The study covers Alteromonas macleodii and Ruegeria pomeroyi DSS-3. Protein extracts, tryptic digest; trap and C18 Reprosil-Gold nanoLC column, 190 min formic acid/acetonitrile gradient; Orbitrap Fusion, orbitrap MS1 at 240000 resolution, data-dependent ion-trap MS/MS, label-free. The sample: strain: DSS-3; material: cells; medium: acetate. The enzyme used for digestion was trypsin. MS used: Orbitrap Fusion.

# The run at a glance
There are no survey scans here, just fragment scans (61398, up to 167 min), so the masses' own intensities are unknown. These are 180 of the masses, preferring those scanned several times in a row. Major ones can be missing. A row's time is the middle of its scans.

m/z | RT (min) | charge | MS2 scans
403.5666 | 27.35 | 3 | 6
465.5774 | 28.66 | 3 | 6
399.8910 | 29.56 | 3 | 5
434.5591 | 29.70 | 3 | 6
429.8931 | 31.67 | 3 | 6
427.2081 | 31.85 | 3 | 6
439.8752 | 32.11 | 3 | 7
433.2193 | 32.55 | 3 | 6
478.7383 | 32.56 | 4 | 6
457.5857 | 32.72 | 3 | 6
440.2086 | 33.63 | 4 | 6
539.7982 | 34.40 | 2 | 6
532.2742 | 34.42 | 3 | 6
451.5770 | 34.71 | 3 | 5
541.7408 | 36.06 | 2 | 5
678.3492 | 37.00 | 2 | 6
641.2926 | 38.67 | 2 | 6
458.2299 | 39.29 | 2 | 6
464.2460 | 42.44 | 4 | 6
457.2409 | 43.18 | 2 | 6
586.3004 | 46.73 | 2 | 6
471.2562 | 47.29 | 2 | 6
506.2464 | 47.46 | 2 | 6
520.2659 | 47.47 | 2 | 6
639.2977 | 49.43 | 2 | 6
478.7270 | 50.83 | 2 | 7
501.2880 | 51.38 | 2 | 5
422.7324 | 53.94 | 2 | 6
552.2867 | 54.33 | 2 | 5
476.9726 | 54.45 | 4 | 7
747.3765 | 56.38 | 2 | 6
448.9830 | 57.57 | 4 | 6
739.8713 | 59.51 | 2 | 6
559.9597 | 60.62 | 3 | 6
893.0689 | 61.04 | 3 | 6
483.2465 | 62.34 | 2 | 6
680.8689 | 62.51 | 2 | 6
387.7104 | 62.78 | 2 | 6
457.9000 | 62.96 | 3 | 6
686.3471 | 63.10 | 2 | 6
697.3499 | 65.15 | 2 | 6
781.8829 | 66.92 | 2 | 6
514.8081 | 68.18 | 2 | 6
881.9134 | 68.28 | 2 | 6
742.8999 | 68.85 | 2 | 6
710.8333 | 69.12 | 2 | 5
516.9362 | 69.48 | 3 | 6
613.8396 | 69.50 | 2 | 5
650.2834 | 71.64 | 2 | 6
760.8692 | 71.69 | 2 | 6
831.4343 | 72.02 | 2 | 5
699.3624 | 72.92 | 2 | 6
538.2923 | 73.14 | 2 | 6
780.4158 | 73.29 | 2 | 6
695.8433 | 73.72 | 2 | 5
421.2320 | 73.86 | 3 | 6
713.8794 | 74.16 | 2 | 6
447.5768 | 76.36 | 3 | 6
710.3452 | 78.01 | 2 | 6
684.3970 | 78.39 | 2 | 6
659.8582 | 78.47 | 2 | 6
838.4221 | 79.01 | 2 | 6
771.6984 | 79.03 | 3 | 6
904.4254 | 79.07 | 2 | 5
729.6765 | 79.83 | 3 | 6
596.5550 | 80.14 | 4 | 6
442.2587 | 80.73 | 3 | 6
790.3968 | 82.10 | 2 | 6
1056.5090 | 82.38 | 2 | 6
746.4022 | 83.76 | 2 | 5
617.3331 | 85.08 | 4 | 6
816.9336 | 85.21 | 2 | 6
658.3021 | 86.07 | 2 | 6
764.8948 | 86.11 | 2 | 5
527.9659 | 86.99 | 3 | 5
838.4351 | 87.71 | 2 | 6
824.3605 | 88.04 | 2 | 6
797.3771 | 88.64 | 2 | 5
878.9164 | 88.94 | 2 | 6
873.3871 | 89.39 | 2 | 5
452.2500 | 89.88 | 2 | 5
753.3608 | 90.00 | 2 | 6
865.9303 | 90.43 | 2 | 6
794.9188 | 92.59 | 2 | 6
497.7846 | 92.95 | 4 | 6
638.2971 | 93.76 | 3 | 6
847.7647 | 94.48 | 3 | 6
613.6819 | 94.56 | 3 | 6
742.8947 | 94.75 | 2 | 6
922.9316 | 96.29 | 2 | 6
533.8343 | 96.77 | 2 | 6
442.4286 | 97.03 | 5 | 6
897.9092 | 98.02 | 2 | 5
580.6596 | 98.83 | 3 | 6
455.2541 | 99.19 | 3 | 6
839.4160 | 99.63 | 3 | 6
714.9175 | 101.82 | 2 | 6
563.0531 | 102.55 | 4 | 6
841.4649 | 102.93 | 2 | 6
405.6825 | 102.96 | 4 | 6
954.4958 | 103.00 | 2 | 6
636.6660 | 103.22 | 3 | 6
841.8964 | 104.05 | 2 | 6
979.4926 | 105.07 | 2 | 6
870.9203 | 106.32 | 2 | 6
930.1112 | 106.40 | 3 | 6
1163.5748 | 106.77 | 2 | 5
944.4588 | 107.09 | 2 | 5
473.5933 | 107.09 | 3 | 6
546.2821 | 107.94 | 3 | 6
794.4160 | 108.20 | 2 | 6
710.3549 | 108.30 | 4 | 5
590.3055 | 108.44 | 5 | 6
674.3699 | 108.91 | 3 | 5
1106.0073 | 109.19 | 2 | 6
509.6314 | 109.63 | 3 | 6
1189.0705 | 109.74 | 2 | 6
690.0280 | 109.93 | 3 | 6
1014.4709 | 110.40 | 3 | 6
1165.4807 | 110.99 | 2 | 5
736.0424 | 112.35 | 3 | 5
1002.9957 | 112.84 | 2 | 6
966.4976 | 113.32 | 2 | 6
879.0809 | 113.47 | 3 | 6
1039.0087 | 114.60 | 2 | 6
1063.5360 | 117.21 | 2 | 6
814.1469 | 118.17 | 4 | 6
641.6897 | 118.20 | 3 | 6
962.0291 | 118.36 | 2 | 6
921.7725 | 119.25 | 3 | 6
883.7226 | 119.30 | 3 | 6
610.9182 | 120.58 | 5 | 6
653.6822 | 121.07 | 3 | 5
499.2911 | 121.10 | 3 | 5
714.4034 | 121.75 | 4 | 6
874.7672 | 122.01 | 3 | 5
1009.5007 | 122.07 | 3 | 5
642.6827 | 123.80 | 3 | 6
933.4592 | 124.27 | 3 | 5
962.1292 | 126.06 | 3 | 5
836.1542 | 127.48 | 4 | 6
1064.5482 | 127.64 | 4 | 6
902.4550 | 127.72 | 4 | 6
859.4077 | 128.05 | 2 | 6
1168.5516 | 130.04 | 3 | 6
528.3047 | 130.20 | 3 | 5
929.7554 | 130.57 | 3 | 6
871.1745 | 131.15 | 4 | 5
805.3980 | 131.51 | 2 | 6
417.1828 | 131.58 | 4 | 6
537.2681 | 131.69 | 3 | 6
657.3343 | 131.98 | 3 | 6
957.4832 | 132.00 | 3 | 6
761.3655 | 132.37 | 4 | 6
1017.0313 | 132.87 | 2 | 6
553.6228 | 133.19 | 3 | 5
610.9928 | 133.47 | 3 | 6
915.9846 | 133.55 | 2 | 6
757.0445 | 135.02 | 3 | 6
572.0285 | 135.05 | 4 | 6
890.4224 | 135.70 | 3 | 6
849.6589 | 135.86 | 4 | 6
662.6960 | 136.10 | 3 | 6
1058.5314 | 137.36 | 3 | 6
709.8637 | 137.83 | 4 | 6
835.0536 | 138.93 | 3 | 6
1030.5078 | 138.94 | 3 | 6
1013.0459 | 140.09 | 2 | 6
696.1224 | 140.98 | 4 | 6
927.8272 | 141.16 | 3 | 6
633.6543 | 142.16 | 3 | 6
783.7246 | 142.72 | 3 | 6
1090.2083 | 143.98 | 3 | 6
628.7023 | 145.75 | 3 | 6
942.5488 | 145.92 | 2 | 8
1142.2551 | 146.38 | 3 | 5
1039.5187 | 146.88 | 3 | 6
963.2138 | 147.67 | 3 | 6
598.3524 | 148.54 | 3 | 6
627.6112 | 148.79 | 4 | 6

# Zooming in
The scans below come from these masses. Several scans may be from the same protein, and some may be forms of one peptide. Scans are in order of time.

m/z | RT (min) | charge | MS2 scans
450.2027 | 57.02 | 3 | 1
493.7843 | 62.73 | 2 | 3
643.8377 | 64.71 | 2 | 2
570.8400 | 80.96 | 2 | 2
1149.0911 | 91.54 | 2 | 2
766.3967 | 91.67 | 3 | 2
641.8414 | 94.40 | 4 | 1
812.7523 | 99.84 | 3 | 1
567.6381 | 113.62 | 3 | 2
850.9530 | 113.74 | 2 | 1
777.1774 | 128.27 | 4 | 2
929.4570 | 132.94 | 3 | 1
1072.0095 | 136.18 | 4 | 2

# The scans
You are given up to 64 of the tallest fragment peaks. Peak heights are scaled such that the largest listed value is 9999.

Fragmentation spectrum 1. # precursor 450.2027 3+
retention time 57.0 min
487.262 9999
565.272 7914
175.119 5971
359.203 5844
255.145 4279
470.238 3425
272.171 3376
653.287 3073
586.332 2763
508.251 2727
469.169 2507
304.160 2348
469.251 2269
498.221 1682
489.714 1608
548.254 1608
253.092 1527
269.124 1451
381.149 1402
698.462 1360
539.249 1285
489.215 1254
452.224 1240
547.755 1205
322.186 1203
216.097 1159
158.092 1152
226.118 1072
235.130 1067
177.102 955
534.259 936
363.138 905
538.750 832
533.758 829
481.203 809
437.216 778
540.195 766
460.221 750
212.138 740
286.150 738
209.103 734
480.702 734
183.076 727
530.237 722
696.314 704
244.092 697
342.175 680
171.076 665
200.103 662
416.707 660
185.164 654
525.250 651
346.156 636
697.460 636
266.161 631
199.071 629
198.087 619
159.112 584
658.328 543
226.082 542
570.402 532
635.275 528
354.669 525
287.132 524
Likeliest peptide: LAHDTDMGGFER, 99%
Protein: Multidrug resistance efflux pump, putative (SPO0645, Q5LVQ5)
Ion assignments:
487.262 9999 [unassigned]
565.272 7914 [y(5)]
175.119 5971 [y(1)]
359.203 5844 [unassigned]
255.145 4279 [unassigned]
470.238 3425 [unassigned]
272.171 3376 [unassigned]
653.287 3073 [b(6)]
586.332 2763 [unassigned]
508.251 2727 [y(4)]
469.169 2507 [HDTD internal]
304.160 2348 [y(2)]
469.251 2269 [unassigned]
498.221 1682 [unassigned]
489.714 1608 [unassigned]
548.254 1608 [unassigned]
253.092 1527 [unassigned]
269.124 1451 [unassigned]
381.149 1402 [unassigned]
698.462 1360 [unassigned]
539.249 1285 [unassigned]
489.215 1254 [unassigned]
452.224 1240 [unassigned]
547.755 1205 [unassigned]
322.186 1203 [b(3)]
216.097 1159 [unassigned]
158.092 1152 [y(1)-NH3]
226.118 1072 [y(3)^2]
235.130 1067 [unassigned]
177.102 955 [unassigned]
534.259 936 [unassigned]
363.138 905 [unassigned]
538.750 832 [unassigned]
533.758 829 [unassigned]
481.203 809 [unassigned]
437.216 778 [b(4)]
540.195 766 [unassigned]
460.221 750 [unassigned]
212.138 740 [unassigned]
286.150 738 [y(2)-H2O]
209.103 734 [unassigned]
480.702 734 [unassigned]
183.076 727 [unassigned]
530.237 722 [unassigned]
696.314 704 [y(6)]
244.092 697 [unassigned]
342.175 680 [unassigned]
171.076 665 [unassigned]
200.103 662 [unassigned]
416.707 660 [unassigned]
185.164 654 [unassigned]
525.250 651 [unassigned]
346.156 636 [unassigned]
697.460 636 [unassigned]
266.161 631 [unassigned]
199.071 629 [unassigned]
198.087 619 [unassigned]
159.112 584 [unassigned]
658.328 543 [unassigned]
226.082 542 [unassigned]
570.402 532 [unassigned]
635.275 528 [b(6)-H2O]
354.669 525 [unassigned]
287.132 524 [y(2)-NH3]
Probable co-eluting peptide: NEHKPGNMSVLVQSPR [z=4] - 244.092: b(2); 272.171: y(2); 359.203: y(3); 381.149: b(3); 487.262: y(4); 586.332: y(5)

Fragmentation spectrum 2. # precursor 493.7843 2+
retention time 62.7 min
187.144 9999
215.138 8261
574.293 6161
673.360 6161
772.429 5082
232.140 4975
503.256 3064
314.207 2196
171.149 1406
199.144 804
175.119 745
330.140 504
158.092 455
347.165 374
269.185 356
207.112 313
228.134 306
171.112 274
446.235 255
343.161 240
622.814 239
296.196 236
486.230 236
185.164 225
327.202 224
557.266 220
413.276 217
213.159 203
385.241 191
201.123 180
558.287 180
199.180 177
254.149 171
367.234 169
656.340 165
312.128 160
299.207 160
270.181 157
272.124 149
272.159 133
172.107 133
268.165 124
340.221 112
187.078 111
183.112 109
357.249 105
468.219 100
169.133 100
Likeliest peptide: TLVVAGVDGR, 99%
Protein: Multidrug resistance efflux pump, putative (SPO0645, Q5LVQ5)
Ion assignments:
187.144 9999 [a(2)]
215.138 8261 [b(2)]
574.293 6161 [y(6)]
673.360 6161 [y(7)]
772.429 5082 [y(8)]
232.140 4975 [y(2)]
503.256 3064 [y(5)]
314.207 2196 [b(3)]
171.149 1406 [VV-CO internal]
199.144 804 [VV internal]
175.119 745 [y(1)]
330.140 504 [y(3)-NH3]
158.092 455 [y(1)-NH3]
347.165 374 [y(3)]
269.185 356 [unassigned]
207.112 313 [unassigned]
228.134 306 [VAG internal]
171.112 274 [VA internal]
446.235 255 [y(4)]
343.161 240 [AGVD internal]
622.814 239 [unassigned]
296.196 236 [b(3)-H2O]
486.230 236 [y(5)-NH3]
185.164 225 [LV-CO internal]
327.202 224 [VVAG internal]
557.266 220 [y(6)-NH3]
413.276 217 [b(4)]
213.159 203 [LV internal]
385.241 191 [unassigned]
201.123 180 [unassigned]
558.287 180 [unassigned]
199.180 177 [unassigned]
254.149 171 [unassigned]
367.234 169 [unassigned]
656.340 165 [y(7)-NH3]
312.128 160 [unassigned]
299.207 160 [unassigned]
270.181 157 [VVA internal]
272.124 149 [GVD internal]
272.159 133 [unassigned]
172.107 133 [unassigned]
268.165 124 [unassigned]
340.221 112 [unassigned]
187.078 111 [unassigned]
183.112 109 [unassigned]
357.249 105 [unassigned]
468.219 100 [unassigned]
169.133 100 [unassigned]

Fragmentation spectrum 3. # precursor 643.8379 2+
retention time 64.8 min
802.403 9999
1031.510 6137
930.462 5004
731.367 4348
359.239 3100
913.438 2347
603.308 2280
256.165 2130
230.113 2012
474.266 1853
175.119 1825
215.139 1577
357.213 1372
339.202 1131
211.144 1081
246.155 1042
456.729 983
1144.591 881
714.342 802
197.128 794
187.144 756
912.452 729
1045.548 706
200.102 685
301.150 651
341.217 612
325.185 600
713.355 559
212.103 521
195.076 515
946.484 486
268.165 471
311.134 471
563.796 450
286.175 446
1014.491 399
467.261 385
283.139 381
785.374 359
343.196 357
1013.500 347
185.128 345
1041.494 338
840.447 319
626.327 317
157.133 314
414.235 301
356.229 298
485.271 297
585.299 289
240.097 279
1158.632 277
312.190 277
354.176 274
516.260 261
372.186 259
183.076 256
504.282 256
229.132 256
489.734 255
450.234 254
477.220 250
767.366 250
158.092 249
Likeliest peptide: AALTQAQEDLAR, 99%
Protein: Multidrug resistance efflux pump, putative (SPO0645, Q5LVQ5)
Ion assignments:
802.403 9999 [y(7)]
1031.510 6137 [y(9)]
930.462 5004 [y(8)]
731.367 4348 [y(6)]
359.239 3100 [y(3)]
913.438 2347 [y(8)-NH3]
603.308 2280 [y(5)]
256.165 2130 [b(3)]
230.113 2012 [TQ internal]
474.266 1853 [y(4)]
175.119 1825 [y(1)]
215.139 1577 [LT internal]
357.213 1372 [b(4)]
339.202 1131 [b(4)-H2O]
211.144 1081 [unassigned]
246.155 1042 [y(2)]
456.729 983 [y(8)-H2O^2]
1144.591 881 [y(10)]
714.342 802 [y(6)-NH3]
197.128 794 [LT-H2O internal]
187.144 756 [LT-CO internal]
912.452 729 [y(8)-H2O]
1045.548 706 [unassigned]
200.102 685 [QA internal]
301.150 651 [TQA internal]
341.217 612 [unassigned]
325.185 600 [LTQ-H2O internal]
713.355 559 [y(6)-H2O]
212.103 521 [TQ-H2O internal]
195.076 515 [unassigned]
946.484 486 [unassigned]
268.165 471 [ALT-H2O internal]
311.134 471 [unassigned]
563.796 450 [y(10)-H2O^2]
286.175 446 [ALT internal]
1014.491 399 [y(9)-NH3]
467.261 385 [b(5)-H2O]
283.139 381 [TQA-H2O internal]
785.374 359 [y(7)-NH3]
343.196 357 [LTQ internal]
1013.500 347 [y(9)-H2O]
185.128 345 [AL internal]
1041.494 338 [unassigned]
840.447 319 [unassigned]
626.327 317 [unassigned]
157.133 314 [AL-CO internal]
414.235 301 [ALTQ internal]
356.229 298 [unassigned]
485.271 297 [b(5)]
585.299 289 [y(5)-H2O]
240.097 279 [unassigned]
1158.632 277 [unassigned]
312.190 277 [unassigned]
354.176 274 [unassigned]
516.260 261 [y(9)^2]
372.186 259 [unassigned]
183.076 256 [unassigned]
504.282 256 [unassigned]
229.132 256 [y(2)-NH3]
489.734 255 [unassigned]
450.234 254 [unassigned]
477.220 250 [unassigned]
767.366 250 [unassigned]
158.092 249 [y(1)-NH3]

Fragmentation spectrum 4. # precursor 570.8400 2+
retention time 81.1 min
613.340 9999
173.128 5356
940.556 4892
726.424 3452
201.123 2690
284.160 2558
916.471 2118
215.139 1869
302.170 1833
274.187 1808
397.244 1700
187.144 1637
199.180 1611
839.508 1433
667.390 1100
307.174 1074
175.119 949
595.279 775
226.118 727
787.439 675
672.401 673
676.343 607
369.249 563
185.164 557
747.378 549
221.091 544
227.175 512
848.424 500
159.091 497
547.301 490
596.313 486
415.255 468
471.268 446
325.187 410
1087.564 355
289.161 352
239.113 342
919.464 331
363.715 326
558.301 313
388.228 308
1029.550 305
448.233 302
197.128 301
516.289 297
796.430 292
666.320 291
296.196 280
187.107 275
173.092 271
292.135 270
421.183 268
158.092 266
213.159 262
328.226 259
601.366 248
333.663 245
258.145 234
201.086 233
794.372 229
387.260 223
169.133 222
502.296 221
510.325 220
Likeliest peptide: TVTILPQVGGR, 99%
Protein: Multidrug resistance efflux pump, putative (SPO0645, Q5LVQ5)
Ion assignments:
613.340 9999 [y(6)]
173.128 5356 [a(2)]
940.556 4892 [y(9)]
726.424 3452 [y(7)]
201.123 2690 [b(2)]
284.160 2558 [b(3)-H2O]
916.471 2118 [unassigned]
215.139 1869 [TI internal]
302.170 1833 [b(3)]
274.187 1808 [unassigned]
397.244 1700 [b(4)-H2O]
187.144 1637 [TI-CO internal]
199.180 1611 [IL-CO internal]
839.508 1433 [y(8)]
667.390 1100 [unassigned]
307.174 1074 [y(6)^2]
175.119 949 [y(1)]
595.279 775 [unassigned]
226.118 727 [PQ internal]
787.439 675 [unassigned]
672.401 673 [unassigned]
676.343 607 [unassigned]
369.249 563 [unassigned]
185.164 557 [unassigned]
747.378 549 [unassigned]
221.091 544 [unassigned]
227.175 512 [IL internal]
848.424 500 [unassigned]
159.091 497 [unassigned]
547.301 490 [unassigned]
596.313 486 [y(6)-NH3]
415.255 468 [b(4)]
471.268 446 [unassigned]
325.187 410 [PQV internal]
1087.564 355 [unassigned]
289.161 352 [y(3)]
239.113 342 [unassigned]
919.464 331 [unassigned]
363.715 326 [y(7)^2]
558.301 313 [unassigned]
388.228 308 [y(4)]
1029.550 305 [unassigned]
448.233 302 [unassigned]
197.128 301 [TI-H2O internal]
516.289 297 [y(5)]
796.430 292 [unassigned]
666.320 291 [unassigned]
296.196 280 [unassigned]
187.107 275 [unassigned]
173.092 271 [unassigned]
292.135 270 [unassigned]
421.183 268 [unassigned]
158.092 266 [y(1)-NH3]
213.159 262 [unassigned]
328.226 259 [unassigned]
601.366 248 [unassigned]
333.663 245 [unassigned]
258.145 234 [unassigned]
201.086 233 [unassigned]
794.372 229 [unassigned]
387.260 223 [a(4)]
169.133 222 [unassigned]
502.296 221 [unassigned]
510.325 220 [b(5)-H2O]

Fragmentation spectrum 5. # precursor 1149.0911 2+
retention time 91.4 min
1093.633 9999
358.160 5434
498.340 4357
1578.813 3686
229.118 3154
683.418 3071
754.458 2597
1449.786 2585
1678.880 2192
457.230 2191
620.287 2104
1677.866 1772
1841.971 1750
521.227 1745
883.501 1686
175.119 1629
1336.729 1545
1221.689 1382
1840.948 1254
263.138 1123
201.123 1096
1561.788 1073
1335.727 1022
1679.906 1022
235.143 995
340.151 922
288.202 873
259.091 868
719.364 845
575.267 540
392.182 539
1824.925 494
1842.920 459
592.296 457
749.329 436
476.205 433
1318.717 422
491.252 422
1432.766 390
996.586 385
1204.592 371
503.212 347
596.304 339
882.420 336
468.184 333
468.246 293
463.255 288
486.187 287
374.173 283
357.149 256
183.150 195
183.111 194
Likeliest peptide: VEEVYVENNQPIEAGQPILR, 99%
Protein: Multidrug resistance efflux pump, putative (SPO0645, Q5LVQ5)
Ion assignments:
1093.633 9999 [y(10)]
358.160 5434 [b(3)]
498.340 4357 [y(4)]
1578.813 3686 [y(14)]
229.118 3154 [b(2)]
683.418 3071 [y(6)]
754.458 2597 [y(7)]
1449.786 2585 [y(13)]
1678.880 2192 [y(15) isotope]
457.230 2191 [b(4)]
620.287 2104 [b(5)]
1677.866 1772 [y(15)]
1841.971 1750 [unassigned]
521.227 1745 [EEVY internal]
883.501 1686 [y(8)]
175.119 1629 [y(1)]
1336.729 1545 [y(12) isotope]
1221.689 1382 [y(11)]
1840.948 1254 [y(16)]
263.138 1123 [VY internal]
201.123 1096 [a(2)]
1561.788 1073 [y(14)-NH3]
1335.727 1022 [y(12)]
1679.906 1022 [unassigned]
235.143 995 [VY-CO internal]
340.151 922 [b(3)-H2O]
288.202 873 [y(2)]
259.091 868 [EE internal]
719.364 845 [b(6)]
575.267 540 [unassigned]
392.182 539 [EVY internal]
1824.925 494 [unassigned]
1842.920 459 [unassigned]
592.296 457 [a(5)]
749.329 436 [unassigned]
476.205 433 [unassigned]
1318.717 422 [y(12)-NH3]
491.252 422 [EVYV internal]
1432.766 390 [y(13)-NH3]
996.586 385 [y(9)]
1204.592 371 [unassigned]
503.212 347 [unassigned]
596.304 339 [PIEAGQ internal]
882.420 336 [unassigned]
468.184 333 [unassigned]
468.246 293 [QPIE internal]
463.255 288 [unassigned]
486.187 287 [unassigned]
374.173 283 [EVY-H2O internal]
357.149 256 [NNQ internal]
183.150 195 [unassigned]
183.111 194 [unassigned]

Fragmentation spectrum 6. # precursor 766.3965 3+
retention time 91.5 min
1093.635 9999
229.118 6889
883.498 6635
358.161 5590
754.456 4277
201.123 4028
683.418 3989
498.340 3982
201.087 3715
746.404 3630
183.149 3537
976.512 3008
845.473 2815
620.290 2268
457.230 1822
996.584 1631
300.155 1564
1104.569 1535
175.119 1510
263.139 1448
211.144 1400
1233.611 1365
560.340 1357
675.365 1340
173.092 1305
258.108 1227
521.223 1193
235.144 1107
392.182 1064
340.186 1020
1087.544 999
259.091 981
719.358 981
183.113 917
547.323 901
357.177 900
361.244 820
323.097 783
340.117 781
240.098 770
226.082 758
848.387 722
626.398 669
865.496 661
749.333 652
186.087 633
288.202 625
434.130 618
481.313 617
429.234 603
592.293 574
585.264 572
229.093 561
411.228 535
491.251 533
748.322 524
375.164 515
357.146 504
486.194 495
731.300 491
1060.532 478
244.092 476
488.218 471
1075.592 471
The same neutral mass as scan 5, at another charge and at about the same time. Shared peaks include that scan's y(1), y(2), y(4), y(6), y(7), y(8), y(9) and y(10).
Likeliest peptide: VEEVYVENNQPIEAGQPILR, 99%
Protein: Multidrug resistance efflux pump, putative (SPO0645, Q5LVQ5)
Ion assignments:
1093.635 9999 [y(10)]
229.118 6889 [b(2)]
883.498 6635 [y(8)]
358.161 5590 [b(3)]
754.456 4277 [y(7)]
201.123 4028 [a(2)]
683.418 3989 [y(6)]
498.340 3982 [y(4)]
201.087 3715 [unassigned]
746.404 3630 [unassigned]
183.149 3537 [PI-CO internal]
976.512 3008 [unassigned]
845.473 2815 [unassigned]
620.290 2268 [b(5)]
457.230 1822 [b(4)]
996.584 1631 [y(9)]
300.155 1564 [unassigned]
1104.569 1535 [unassigned]
175.119 1510 [y(1)]
263.139 1448 [VY internal]
211.144 1400 [PI internal]
1233.611 1365 [unassigned]
560.340 1357 [unassigned]
675.365 1340 [unassigned]
173.092 1305 [unassigned]
258.108 1227 [EAG internal]
521.223 1193 [EEVY internal]
235.144 1107 [VY-CO internal]
392.182 1064 [EVY internal]
340.186 1020 [PIE internal]
1087.544 999 [unassigned]
259.091 981 [EE internal]
719.358 981 [b(6)]
183.113 917 [unassigned]
547.323 901 [y(10)^2]
357.177 900 [unassigned]
361.244 820 [unassigned]
323.097 783 [unassigned]
340.117 781 [unassigned]
240.098 770 [EAG-H2O internal]
226.082 758 [EN-H2O internal]
848.387 722 [unassigned]
626.398 669 [y(5)]
865.496 661 [unassigned]
749.333 652 [unassigned]
186.087 633 [GQ internal]
288.202 625 [y(2)]
434.130 618 [unassigned]
481.313 617 [y(4)-NH3]
429.234 603 [a(4)]
592.293 574 [a(5)]
585.264 572 [unassigned]
229.093 561 [NN internal]
411.228 535 [unassigned]
491.251 533 [EVYV internal]
748.322 524 [unassigned]
375.164 515 [unassigned]
357.146 504 [unassigned]
486.194 495 [ENNQ internal]
731.300 491 [unassigned]
1060.532 478 [unassigned]
244.092 476 [EN internal]
488.218 471 [unassigned]
1075.592 471 [unassigned]
Probable co-eluting peptide: AEVEQMVADAQTLK [z=2] - 201.087: b(2); 300.155: b(3); 361.244: y(3); 560.340: y(5); 675.365: y(6); 746.404: y(7); 845.473: y(8); 976.512: y(9); 1104.569: y(10); 1233.611: y(11)

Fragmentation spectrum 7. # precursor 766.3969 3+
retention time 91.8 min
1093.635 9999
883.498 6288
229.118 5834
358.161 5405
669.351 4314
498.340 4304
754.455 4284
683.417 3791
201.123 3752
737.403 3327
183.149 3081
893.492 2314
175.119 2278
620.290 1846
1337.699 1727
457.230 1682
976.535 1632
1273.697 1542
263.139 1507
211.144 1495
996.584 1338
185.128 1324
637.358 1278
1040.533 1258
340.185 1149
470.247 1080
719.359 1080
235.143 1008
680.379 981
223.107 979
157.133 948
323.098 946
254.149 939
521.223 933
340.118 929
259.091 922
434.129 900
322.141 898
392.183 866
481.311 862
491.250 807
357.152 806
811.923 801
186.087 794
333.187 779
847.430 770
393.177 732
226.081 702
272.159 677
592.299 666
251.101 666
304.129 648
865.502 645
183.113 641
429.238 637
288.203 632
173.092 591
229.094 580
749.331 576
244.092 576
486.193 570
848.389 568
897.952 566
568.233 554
The same precursor as scan 6 and at about the same time. The peaks in common include scan 6's y(1), y(2), y(4), y(6), y(7), y(8), y(9) and y(10).
Likeliest peptide: VEEVYVENNQPIEAGQPILR, 99%
Protein: Multidrug resistance efflux pump, putative (SPO0645, Q5LVQ5)
Ion assignments:
1093.635 9999 [y(10)]
883.498 6288 [y(8)]
229.118 5834 [b(2)]
358.161 5405 [b(3)]
669.351 4314 [unassigned]
498.340 4304 [y(4)]
754.455 4284 [y(7)]
683.417 3791 [y(6)]
201.123 3752 [a(2)]
737.403 3327 [unassigned]
183.149 3081 [PI-CO internal]
893.492 2314 [unassigned]
175.119 2278 [y(1)]
620.290 1846 [b(5)]
1337.699 1727 [unassigned]
457.230 1682 [b(4)]
976.535 1632 [unassigned]
1273.697 1542 [unassigned]
263.139 1507 [VY internal]
211.144 1495 [PI internal]
996.584 1338 [y(9)]
185.128 1324 [unassigned]
637.358 1278 [unassigned]
1040.533 1258 [unassigned]
340.185 1149 [PIE internal]
470.247 1080 [unassigned]
719.359 1080 [b(6)]
235.143 1008 [VY-CO internal]
680.379 981 [unassigned]
223.107 979 [unassigned]
157.133 948 [unassigned]
323.098 946 [unassigned]
254.149 939 [unassigned]
521.223 933 [EEVY internal]
340.118 929 [unassigned]
259.091 922 [EE internal]
434.129 900 [unassigned]
322.141 898 [unassigned]
392.183 866 [EVY internal]
481.311 862 [y(4)-NH3]
491.250 807 [EVYV internal]
357.152 806 [NNQ internal]
811.923 801 [unassigned]
186.087 794 [GQ internal]
333.187 779 [unassigned]
847.430 770 [unassigned]
393.177 732 [unassigned]
226.081 702 [EN-H2O internal]
272.159 677 [unassigned]
592.299 666 [a(5)]
251.101 666 [unassigned]
304.129 648 [unassigned]
865.502 645 [unassigned]
183.113 641 [unassigned]
429.238 637 [unassigned]
288.203 632 [y(2)]
173.092 591 [unassigned]
229.094 580 [NN internal]
749.331 576 [unassigned]
244.092 576 [EN internal]
486.193 570 [ENNQ internal]
848.389 568 [unassigned]
897.952 566 [unassigned]
568.233 554 [unassigned]
Probable co-eluting peptide: IASYATAGLDPSIM[+15.9949]GVGPIHASR [z=3] - 185.128: b(2); 272.159: b(3); 333.187: y(3); 470.247: y(4); 680.379: y(6); 737.403: y(7); 893.492: y(9); 1040.533: y(10); 1337.699: y(13)

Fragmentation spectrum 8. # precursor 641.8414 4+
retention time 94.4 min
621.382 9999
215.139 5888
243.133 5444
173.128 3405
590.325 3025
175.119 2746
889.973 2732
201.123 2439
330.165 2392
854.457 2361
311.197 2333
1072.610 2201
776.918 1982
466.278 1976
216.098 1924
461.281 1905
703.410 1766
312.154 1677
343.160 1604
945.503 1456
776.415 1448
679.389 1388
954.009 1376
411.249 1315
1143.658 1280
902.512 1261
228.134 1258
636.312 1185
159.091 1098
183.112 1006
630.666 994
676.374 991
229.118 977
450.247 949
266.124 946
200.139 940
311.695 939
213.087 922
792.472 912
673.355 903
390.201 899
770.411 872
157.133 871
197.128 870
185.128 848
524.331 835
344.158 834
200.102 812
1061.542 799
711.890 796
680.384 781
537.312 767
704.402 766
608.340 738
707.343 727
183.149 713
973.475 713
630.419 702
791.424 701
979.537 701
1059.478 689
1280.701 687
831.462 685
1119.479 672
Likeliest peptide: LESLSQQAGVEAAHAGIAQIEASRK, 99%
Protein: Multidrug resistance efflux pump, putative (SPO0645, Q5LVQ5)
Ion assignments:
621.382 9999 [unassigned]
215.139 5888 [a(2)]
243.133 5444 [b(2)]
173.128 3405 [SL-CO internal]
590.325 3025 [y(5)]
175.119 2746 [unassigned]
889.973 2732 [y(18)^2]
201.123 2439 [SL internal]
330.165 2392 [b(3)]
854.457 2361 [y(17)^2]
311.197 2333 [unassigned]
1072.610 2201 [y(10)]
776.918 1982 [y(15)^2 isotope]
466.278 1976 [unassigned]
216.098 1924 [SQ internal]
461.281 1905 [y(4)]
703.410 1766 [y(6)]
312.154 1677 [b(3)-H2O]
343.160 1604 [unassigned]
945.503 1456 [y(19)-NH3^2]
776.415 1448 [y(15)^2]
679.389 1388 [unassigned]
954.009 1376 [y(19)^2]
411.249 1315 [unassigned]
1143.658 1280 [y(11)]
902.512 1261 [y(8)]
228.134 1258 [AGV internal]
636.312 1185 [unassigned]
159.091 1098 [unassigned]
183.112 1006 [SL-H2O internal]
630.666 994 [unassigned]
676.374 991 [y(13)^2]
229.118 977 [VE internal]
450.247 949 [unassigned]
266.124 946 [HAG internal]
200.139 940 [unassigned]
311.695 939 [unassigned]
213.087 922 [unassigned]
792.472 912 [unassigned]
673.355 903 [unassigned]
390.201 899 [unassigned]
770.411 872 [unassigned]
157.133 871 [IA-CO internal]
197.128 870 [unassigned]
185.128 848 [IA internal]
524.331 835 [unassigned]
344.158 834 [SQQ internal]
200.102 812 [QA internal]
1061.542 799 [y(21)^2]
711.890 796 [y(14)^2]
680.384 781 [unassigned]
537.312 767 [unassigned]
704.402 766 [unassigned]
608.340 738 [unassigned]
707.343 727 [unassigned]
183.149 713 [unassigned]
973.475 713 [unassigned]
630.419 702 [unassigned]
791.424 701 [unassigned]
979.537 701 [unassigned]
1059.478 689 [unassigned]
1280.701 687 [y(12)]
831.462 685 [y(7)]
1119.479 672 [unassigned]

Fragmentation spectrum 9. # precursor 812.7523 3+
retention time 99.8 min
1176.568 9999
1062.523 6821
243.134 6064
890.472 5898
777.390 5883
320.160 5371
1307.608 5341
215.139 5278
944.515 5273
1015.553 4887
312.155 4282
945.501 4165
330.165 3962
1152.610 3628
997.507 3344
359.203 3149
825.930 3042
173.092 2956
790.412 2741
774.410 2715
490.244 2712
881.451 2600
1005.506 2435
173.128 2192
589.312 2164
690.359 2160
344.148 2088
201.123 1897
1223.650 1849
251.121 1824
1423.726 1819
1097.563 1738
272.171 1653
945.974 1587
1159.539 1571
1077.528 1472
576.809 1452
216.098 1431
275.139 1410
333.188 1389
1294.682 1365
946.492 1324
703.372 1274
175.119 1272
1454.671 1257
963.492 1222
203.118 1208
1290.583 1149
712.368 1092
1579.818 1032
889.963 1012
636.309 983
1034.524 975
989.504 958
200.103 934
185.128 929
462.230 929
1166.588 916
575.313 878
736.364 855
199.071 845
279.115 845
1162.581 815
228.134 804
Compared with scan 8, the neutral mass is about 128.10 Da lighter. The peaks in common include scan 8's b(2) and b(3). Moved by the same mass: scan 8's y(4) to 333.188 (y(3) here), y(5) to 462.230 (y(4) here), y(6) to 575.313 (y(5) here), y(7) to 703.372 (y(6) here), y(8) to 774.410 (y(7) here).
Likeliest peptide: LESLSQQAGVEAAHAGIAQIEASR, 99%
Protein: Multidrug resistance efflux pump, putative (SPO0645, Q5LVQ5)
Ion assignments:
1176.568 9999 [unassigned]
1062.523 6821 [unassigned]
243.134 6064 [b(2)]
890.472 5898 [unassigned]
777.390 5883 [unassigned]
320.160 5371 [unassigned]
1307.608 5341 [unassigned]
215.139 5278 [a(2)]
944.515 5273 [y(9)]
1015.553 4887 [y(10)]
312.155 4282 [b(3)-H2O]
945.501 4165 [unassigned]
330.165 3962 [b(3)]
1152.610 3628 [y(11)]
997.507 3344 [y(20)^2]
359.203 3149 [unassigned]
825.930 3042 [y(17)^2]
173.092 2956 [unassigned]
790.412 2741 [y(16)^2]
774.410 2715 [y(7)]
490.244 2712 [unassigned]
881.451 2600 [y(18)-NH3^2]
1005.506 2435 [unassigned]
173.128 2192 [SL-CO internal]
589.312 2164 [unassigned]
690.359 2160 [unassigned]
344.148 2088 [unassigned]
201.123 1897 [SL internal]
1223.650 1849 [y(12)]
251.121 1824 [unassigned]
1423.726 1819 [y(14)]
1097.563 1738 [y(22)^2]
272.171 1653 [unassigned]
945.974 1587 [unassigned]
1159.539 1571 [unassigned]
1077.528 1472 [unassigned]
576.809 1452 [y(11)^2]
216.098 1431 [SQ internal]
275.139 1410 [unassigned]
333.188 1389 [y(3)]
1294.682 1365 [y(13)]
946.492 1324 [unassigned]
703.372 1274 [y(6)]
175.119 1272 [y(1)]
1454.671 1257 [unassigned]
963.492 1222 [unassigned]
203.118 1208 [unassigned]
1290.583 1149 [unassigned]
712.368 1092 [y(14)^2]
1579.818 1032 [y(16)]
889.963 1012 [y(18)^2]
636.309 983 [unassigned]
1034.524 975 [unassigned]
989.504 958 [unassigned]
200.103 934 [QA internal]
185.128 929 [IA internal]
462.230 929 [y(4)]
1166.588 916 [unassigned]
575.313 878 [y(5)]
736.364 855 [unassigned]
199.071 845 [unassigned]
279.115 845 [unassigned]
1162.581 815 [unassigned]
228.134 804 [AGV internal]

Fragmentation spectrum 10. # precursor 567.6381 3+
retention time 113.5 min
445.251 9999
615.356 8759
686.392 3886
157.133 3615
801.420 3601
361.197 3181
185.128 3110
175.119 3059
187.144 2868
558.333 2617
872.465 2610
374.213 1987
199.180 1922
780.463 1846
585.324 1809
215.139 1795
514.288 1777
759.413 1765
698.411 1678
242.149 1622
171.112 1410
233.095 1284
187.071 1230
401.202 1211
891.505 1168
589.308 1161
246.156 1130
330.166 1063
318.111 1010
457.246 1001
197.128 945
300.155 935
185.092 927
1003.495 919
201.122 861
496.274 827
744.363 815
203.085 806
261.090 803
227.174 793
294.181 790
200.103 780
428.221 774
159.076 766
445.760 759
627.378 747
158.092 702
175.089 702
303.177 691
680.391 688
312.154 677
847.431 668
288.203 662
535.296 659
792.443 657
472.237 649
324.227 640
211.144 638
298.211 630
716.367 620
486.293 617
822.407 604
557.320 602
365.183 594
Likeliest peptide: LALTDLAMADAGIAQAR, 99%
Protein: Multidrug resistance efflux pump, putative (SPO0645, Q5LVQ5)
Ion assignments:
445.251 9999 [y(4)]
615.356 8759 [y(6)]
686.392 3886 [y(7)]
157.133 3615 [a(2)]
801.420 3601 [y(8)]
361.197 3181 [unassigned]
185.128 3110 [b(2)]
175.119 3059 [y(1)]
187.144 2868 [LT-CO internal]
558.333 2617 [y(5)]
872.465 2610 [y(9)]
374.213 1987 [y(3)]
199.180 1922 [unassigned]
780.463 1846 [unassigned]
585.324 1809 [unassigned]
215.139 1795 [LT internal]
514.288 1777 [b(5)]
759.413 1765 [unassigned]
698.411 1678 [b(7)]
242.149 1622 [AGI internal]
171.112 1410 [GI internal]
233.095 1284 [unassigned]
187.071 1230 [AD internal]
401.202 1211 [ALTD internal]
891.505 1168 [unassigned]
589.308 1161 [unassigned]
246.156 1130 [y(2)]
330.166 1063 [LTD internal]
318.111 1010 [MAD internal]
457.246 1001 [unassigned]
197.128 945 [LT-H2O internal]
300.155 935 [DLA internal]
185.092 927 [unassigned]
1003.495 919 [y(10)]
201.122 861 [unassigned]
496.274 827 [b(5)-H2O]
744.363 815 [unassigned]
203.085 806 [AM internal]
261.090 803 [unassigned]
227.174 793 [unassigned]
294.181 790 [unassigned]
200.103 780 [AQ internal]
428.221 774 [y(4)-NH3]
159.076 766 [AD-CO internal]
445.760 759 [unassigned]
627.378 747 [b(6)]
158.092 702 [y(1)-NH3]
175.089 702 [AM-CO internal]
303.177 691 [unassigned]
680.391 688 [b(7)-H2O]
312.154 677 [LTD-H2O internal]
847.431 668 [unassigned]
288.203 662 [unassigned]
535.296 659 [unassigned]
792.443 657 [unassigned]
472.237 649 [unassigned]
324.227 640 [unassigned]
211.144 638 [unassigned]
298.211 630 [b(3)]
716.367 620 [unassigned]
486.293 617 [a(5)]
822.407 604 [unassigned]
557.320 602 [unassigned]
365.183 594 [unassigned]

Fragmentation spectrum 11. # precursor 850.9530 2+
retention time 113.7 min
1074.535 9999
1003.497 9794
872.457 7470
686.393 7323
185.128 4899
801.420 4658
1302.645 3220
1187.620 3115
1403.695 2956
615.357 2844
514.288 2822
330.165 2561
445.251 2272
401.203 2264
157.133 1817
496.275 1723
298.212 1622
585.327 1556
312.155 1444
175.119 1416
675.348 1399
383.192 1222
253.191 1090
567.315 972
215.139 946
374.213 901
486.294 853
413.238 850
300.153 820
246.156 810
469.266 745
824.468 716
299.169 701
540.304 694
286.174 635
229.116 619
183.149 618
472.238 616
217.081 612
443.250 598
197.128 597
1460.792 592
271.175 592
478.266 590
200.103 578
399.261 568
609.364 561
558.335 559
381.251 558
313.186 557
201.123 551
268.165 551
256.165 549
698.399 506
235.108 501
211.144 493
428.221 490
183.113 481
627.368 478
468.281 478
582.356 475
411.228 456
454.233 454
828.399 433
Same neutral mass as scan 10, in a different charge state and at about the same time. Recurring here: scan 10's y(3), y(4), y(5), y(6), y(7), y(8), y(9) and y(10).
Likeliest peptide: LALTDLAMADAGIAQAR, 99%
Protein: Multidrug resistance efflux pump, putative (SPO0645, Q5LVQ5)
Ion assignments:
1074.535 9999 [y(11)]
1003.497 9794 [y(10)]
872.457 7470 [y(9)]
686.393 7323 [y(7)]
185.128 4899 [b(2)]
801.420 4658 [y(8)]
1302.645 3220 [y(13)]
1187.620 3115 [y(12)]
1403.695 2956 [y(14)]
615.357 2844 [y(6)]
514.288 2822 [b(5)]
330.165 2561 [LTD internal]
445.251 2272 [y(4)]
401.203 2264 [ALTD internal]
157.133 1817 [a(2)]
496.275 1723 [b(5)-H2O]
298.212 1622 [b(3)]
585.327 1556 [unassigned]
312.155 1444 [LTD-H2O internal]
175.119 1416 [y(1)]
675.348 1399 [unassigned]
383.192 1222 [unassigned]
253.191 1090 [unassigned]
567.315 972 [unassigned]
215.139 946 [LT internal]
374.213 901 [y(3)]
486.294 853 [a(5)]
413.238 850 [unassigned]
300.153 820 [DLA internal]
246.156 810 [y(2)]
469.266 745 [unassigned]
824.468 716 [unassigned]
299.169 701 [unassigned]
540.304 694 [unassigned]
286.174 635 [ALT internal]
229.116 619 [DL internal]
183.149 618 [unassigned]
472.238 616 [unassigned]
217.081 612 [TD internal]
443.250 598 [LTDL internal]
197.128 597 [LT-H2O internal]
1460.792 592 [unassigned]
271.175 592 [unassigned]
478.266 590 [unassigned]
200.103 578 [AQ internal]
399.261 568 [b(4)]
609.364 561 [b(6)-H2O]
558.335 559 [y(5)]
381.251 558 [b(4)-H2O]
313.186 557 [IAQ internal]
201.123 551 [DL-CO internal]
268.165 551 [ALT-H2O internal]
256.165 549 [unassigned]
698.399 506 [unassigned]
235.108 501 [unassigned]
211.144 493 [unassigned]
428.221 490 [y(4)-NH3]
183.113 481 [unassigned]
627.368 478 [b(6)]
468.281 478 [unassigned]
582.356 475 [unassigned]
411.228 456 [unassigned]
454.233 454 [unassigned]
828.399 433 [unassigned]

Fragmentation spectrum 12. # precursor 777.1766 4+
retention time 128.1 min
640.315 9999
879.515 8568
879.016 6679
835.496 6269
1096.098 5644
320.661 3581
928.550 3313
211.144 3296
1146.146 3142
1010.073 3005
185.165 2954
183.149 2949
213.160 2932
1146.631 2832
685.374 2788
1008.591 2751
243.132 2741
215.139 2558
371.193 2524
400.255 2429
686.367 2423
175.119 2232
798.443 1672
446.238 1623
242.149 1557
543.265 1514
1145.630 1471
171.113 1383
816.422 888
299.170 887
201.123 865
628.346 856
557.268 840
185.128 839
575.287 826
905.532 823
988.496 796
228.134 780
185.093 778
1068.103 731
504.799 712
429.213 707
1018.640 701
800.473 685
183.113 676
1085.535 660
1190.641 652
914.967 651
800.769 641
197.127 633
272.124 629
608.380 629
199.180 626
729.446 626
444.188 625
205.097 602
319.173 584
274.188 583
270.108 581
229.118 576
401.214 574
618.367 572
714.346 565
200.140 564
Likeliest peptide: IEQFGLQVGDYVSPLLRPAGILVPSHSGR, 99%
Protein: Multidrug resistance efflux pump, putative (SPO0645, Q5LVQ5)
Ion assignments:
640.315 9999 [y(6)]
879.515 8568 [y(17)^2 isotope]
879.016 6679 [y(17)^2]
835.496 6269 [y(16)^2]
1096.098 5644 [y(21)^2]
320.661 3581 [y(6)^2]
928.550 3313 [y(18)^2]
211.144 3296 [PL internal]
1146.146 3142 [unassigned]
1010.073 3005 [y(19)^2]
185.165 2954 [LV-CO internal]
183.149 2949 [PL-CO internal]
213.160 2932 [LV internal]
1146.631 2832 [unassigned]
685.374 2788 [unassigned]
1008.591 2751 [unassigned]
243.132 2741 [b(2)]
215.139 2558 [a(2)]
371.193 2524 [b(3)]
400.255 2429 [unassigned]
686.367 2423 [unassigned]
175.119 2232 [y(1)]
798.443 1672 [unassigned]
446.238 1623 [QFGL internal]
242.149 1557 [LQ internal]
543.265 1514 [y(5)]
1145.630 1471 [y(22)^2]
171.113 1383 [GL internal]
816.422 888 [b(7)]
299.170 887 [GLQ internal]
201.123 865 [unassigned]
628.346 856 [unassigned]
557.268 840 [b(5)-H2O]
185.128 839 [unassigned]
575.287 826 [b(5)]
905.532 823 [unassigned]
988.496 796 [unassigned]
228.134 780 [QV internal]
185.093 778 [SP internal]
1068.103 731 [unassigned]
504.799 712 [unassigned]
429.213 707 [unassigned]
1018.640 701 [unassigned]
800.473 685 [unassigned]
183.113 676 [unassigned]
1085.535 660 [unassigned]
1190.641 652 [y(12)]
914.967 651 [unassigned]
800.769 641 [unassigned]
197.127 633 [VP internal]
272.124 629 [VGD internal]
608.380 629 [unassigned]
199.180 626 [unassigned]
729.446 626 [unassigned]
444.188 625 [unassigned]
205.097 602 [FG internal]
319.173 584 [y(3)]
274.188 583 [unassigned]
270.108 581 [unassigned]
229.118 576 [unassigned]
401.214 574 [unassigned]
618.367 572 [unassigned]
714.346 565 [unassigned]
200.140 564 [QV-CO internal]

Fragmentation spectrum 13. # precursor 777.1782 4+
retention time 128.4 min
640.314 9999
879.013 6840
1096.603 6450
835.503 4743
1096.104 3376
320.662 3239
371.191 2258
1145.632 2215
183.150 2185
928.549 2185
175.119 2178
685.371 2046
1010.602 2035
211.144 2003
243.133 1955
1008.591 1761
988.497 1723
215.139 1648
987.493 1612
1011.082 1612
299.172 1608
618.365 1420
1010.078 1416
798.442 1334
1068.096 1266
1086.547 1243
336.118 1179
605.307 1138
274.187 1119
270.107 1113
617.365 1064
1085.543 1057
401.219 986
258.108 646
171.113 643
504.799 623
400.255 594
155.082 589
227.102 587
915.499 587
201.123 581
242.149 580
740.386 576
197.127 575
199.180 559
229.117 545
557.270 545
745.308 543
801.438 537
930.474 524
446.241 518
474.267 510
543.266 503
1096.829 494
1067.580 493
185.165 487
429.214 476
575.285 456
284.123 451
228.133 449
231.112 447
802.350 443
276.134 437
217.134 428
Same precursor as scan 12 and at about the same time. Recurring here: that scan's y(6), y(6)^2, y(16)^2, y(17)^2, y(18)^2, y(19)^2, y(21)^2 and y(22)^2.
Likeliest peptide: IEQFGLQVGDYVSPLLRPAGILVPSHSGR, 90%
Protein: Multidrug resistance efflux pump, putative (SPO0645, Q5LVQ5)
Ion assignments:
640.314 9999 [y(6)]
879.013 6840 [y(17)^2]
1096.603 6450 [y(21)^2 isotope]
835.503 4743 [y(16)^2]
1096.104 3376 [y(21)^2]
320.662 3239 [y(6)^2]
371.191 2258 [b(3)]
1145.632 2215 [y(22)^2]
183.150 2185 [PL-CO internal]
928.549 2185 [y(18)^2]
175.119 2178 [y(1)]
685.371 2046 [unassigned]
1010.602 2035 [unassigned]
211.144 2003 [PL internal]
243.133 1955 [b(2)]
1008.591 1761 [unassigned]
988.497 1723 [unassigned]
215.139 1648 [a(2)]
987.493 1612 [unassigned]
1011.082 1612 [unassigned]
299.172 1608 [GLQ internal]
618.365 1420 [unassigned]
1010.078 1416 [y(19)^2]
798.442 1334 [unassigned]
1068.096 1266 [unassigned]
1086.547 1243 [unassigned]
336.118 1179 [GDY internal]
605.307 1138 [unassigned]
274.187 1119 [unassigned]
270.107 1113 [unassigned]
617.365 1064 [unassigned]
1085.543 1057 [unassigned]
401.219 986 [unassigned]
258.108 646 [EQ internal]
171.113 643 [GL internal]
504.799 623 [unassigned]
400.255 594 [unassigned]
155.082 589 [unassigned]
227.102 587 [unassigned]
915.499 587 [b(8)]
201.123 581 [unassigned]
242.149 580 [LQ internal]
740.386 576 [unassigned]
197.127 575 [VP internal]
199.180 559 [unassigned]
229.117 545 [unassigned]
557.270 545 [b(5)-H2O]
745.308 543 [unassigned]
801.438 537 [unassigned]
930.474 524 [unassigned]
446.241 518 [QFGL internal]
474.267 510 [y(9)-H2O^2]
543.266 503 [y(5)]
1096.829 494 [unassigned]
1067.580 493 [y(20)^2]
185.165 487 [unassigned]
429.214 476 [unassigned]
575.285 456 [b(5)]
284.123 451 [unassigned]
228.133 449 [QV internal]
231.112 447 [unassigned]
802.350 443 [unassigned]
276.134 437 [QF internal]
217.134 428 [unassigned]

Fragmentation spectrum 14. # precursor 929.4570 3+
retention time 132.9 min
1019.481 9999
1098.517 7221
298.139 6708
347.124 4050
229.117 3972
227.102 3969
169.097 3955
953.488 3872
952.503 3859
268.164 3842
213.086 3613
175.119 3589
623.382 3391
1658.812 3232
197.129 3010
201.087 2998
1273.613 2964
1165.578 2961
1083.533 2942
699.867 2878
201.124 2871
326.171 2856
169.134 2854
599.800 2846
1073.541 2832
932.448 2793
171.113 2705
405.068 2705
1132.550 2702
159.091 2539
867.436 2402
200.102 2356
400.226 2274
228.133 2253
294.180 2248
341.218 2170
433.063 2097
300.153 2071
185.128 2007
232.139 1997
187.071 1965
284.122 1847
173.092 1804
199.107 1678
Likeliest peptide: unassigned

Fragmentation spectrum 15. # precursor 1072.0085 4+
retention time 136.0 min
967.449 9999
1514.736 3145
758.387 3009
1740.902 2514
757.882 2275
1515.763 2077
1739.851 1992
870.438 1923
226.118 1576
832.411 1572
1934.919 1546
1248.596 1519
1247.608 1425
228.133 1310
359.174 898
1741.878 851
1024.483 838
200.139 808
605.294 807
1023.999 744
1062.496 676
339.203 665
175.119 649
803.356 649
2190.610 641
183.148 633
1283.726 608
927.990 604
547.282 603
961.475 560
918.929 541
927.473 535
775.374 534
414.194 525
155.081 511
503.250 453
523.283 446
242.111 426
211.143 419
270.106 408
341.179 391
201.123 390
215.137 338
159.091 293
Likeliest peptide: NLMPGSVTVYMEPLYEGGADLLPPGSAC[+57.0215]LANVYTNNHYR via the M+1 peak, 60%
Protein: Multidrug resistance efflux pump, putative (SPO0645, Q5LVQ5), if the peptide is right
Ion assignments:
967.449 9999 [y(7)]
1514.736 3145 [b(14)-H2O]
758.387 3009 [unassigned]
1740.902 2514 [unassigned]
757.882 2275 [unassigned]
1515.763 2077 [unassigned]
1739.851 1992 [unassigned]
870.438 1923 [unassigned]
226.118 1576 [unassigned]
832.411 1572 [unassigned]
1934.919 1546 [unassigned]
1248.596 1519 [unassigned]
1247.608 1425 [unassigned]
228.133 1310 [b(2)]
359.174 898 [b(3)]
1741.878 851 [unassigned]
1024.483 838 [unassigned]
200.139 808 [a(2)]
605.294 807 [unassigned]
1023.999 744 [y(18)^2]
1062.496 676 [unassigned]
339.203 665 [unassigned]
175.119 649 [y(1)]
803.356 649 [unassigned]
2190.610 641 [unassigned]
183.148 633 [unassigned]
1283.726 608 [unassigned]
927.990 604 [unassigned]
547.282 603 [unassigned]
961.475 560 [unassigned]
918.929 541 [y(16)^2]
927.473 535 [unassigned]
775.374 534 [unassigned]
414.194 525 [unassigned]
155.081 511 [unassigned]
503.250 453 [EPLY internal]
523.283 446 [unassigned]
242.111 426 [unassigned]
211.143 419 [unassigned]
270.106 408 [unassigned]
341.179 391 [unassigned]
201.123 390 [unassigned]
215.137 338 [unassigned]
159.091 293 [unassigned]

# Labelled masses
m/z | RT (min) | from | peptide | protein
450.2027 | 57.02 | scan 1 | LAHDTDMGGFER | Multidrug resistance efflux pump, putative (Q5LVQ5)
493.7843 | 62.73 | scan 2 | TLVVAGVDGR | Multidrug resistance efflux pump, putative (Q5LVQ5)
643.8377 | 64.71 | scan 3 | AALTQAQEDLAR | Multidrug resistance efflux pump, putative (Q5LVQ5)
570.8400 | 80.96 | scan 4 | TVTILPQVGGR | Multidrug resistance efflux pump, putative (Q5LVQ5)
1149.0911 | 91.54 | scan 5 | VEEVYVENNQPIEAGQPILR | Multidrug resistance efflux pump, putative (Q5LVQ5)
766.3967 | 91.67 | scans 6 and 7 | VEEVYVENNQPIEAGQPILR | Multidrug resistance efflux pump, putative (Q5LVQ5)
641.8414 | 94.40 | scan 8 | LESLSQQAGVEAAHAGIAQIEASRK | Multidrug resistance efflux pump, putative (Q5LVQ5)
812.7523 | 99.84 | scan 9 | LESLSQQAGVEAAHAGIAQIEASR | Multidrug resistance efflux pump, putative (Q5LVQ5)
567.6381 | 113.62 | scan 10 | LALTDLAMADAGIAQAR | Multidrug resistance efflux pump, putative (Q5LVQ5)
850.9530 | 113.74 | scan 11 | LALTDLAMADAGIAQAR | Multidrug resistance efflux pump, putative (Q5LVQ5)
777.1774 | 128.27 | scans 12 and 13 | IEQFGLQVGDYVSPLLRPAGILVPSHSGR | Multidrug resistance efflux pump, putative (Q5LVQ5)
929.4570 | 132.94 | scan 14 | unknown | -
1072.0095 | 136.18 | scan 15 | NLMPGSVTVYMEPLYEGGADLLPPGSAC[+57.0215]LANVYTNNHYR via the M+1 peak (uncertain) | Multidrug resistance efflux pump, putative (Q5LVQ5), if the peptide is right

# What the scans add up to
- Scans 1, 2, 3, 4, 5, 6, 7, 8, 9, 10, 11, 12 and 13: 9 peptides of Multidrug resistance efflux pump, putative (SPO0645, Q5LVQ5). These scans cover residues 74-158, 228-266 and 366-377 of its 412 residues. Scan 15 may belong here too.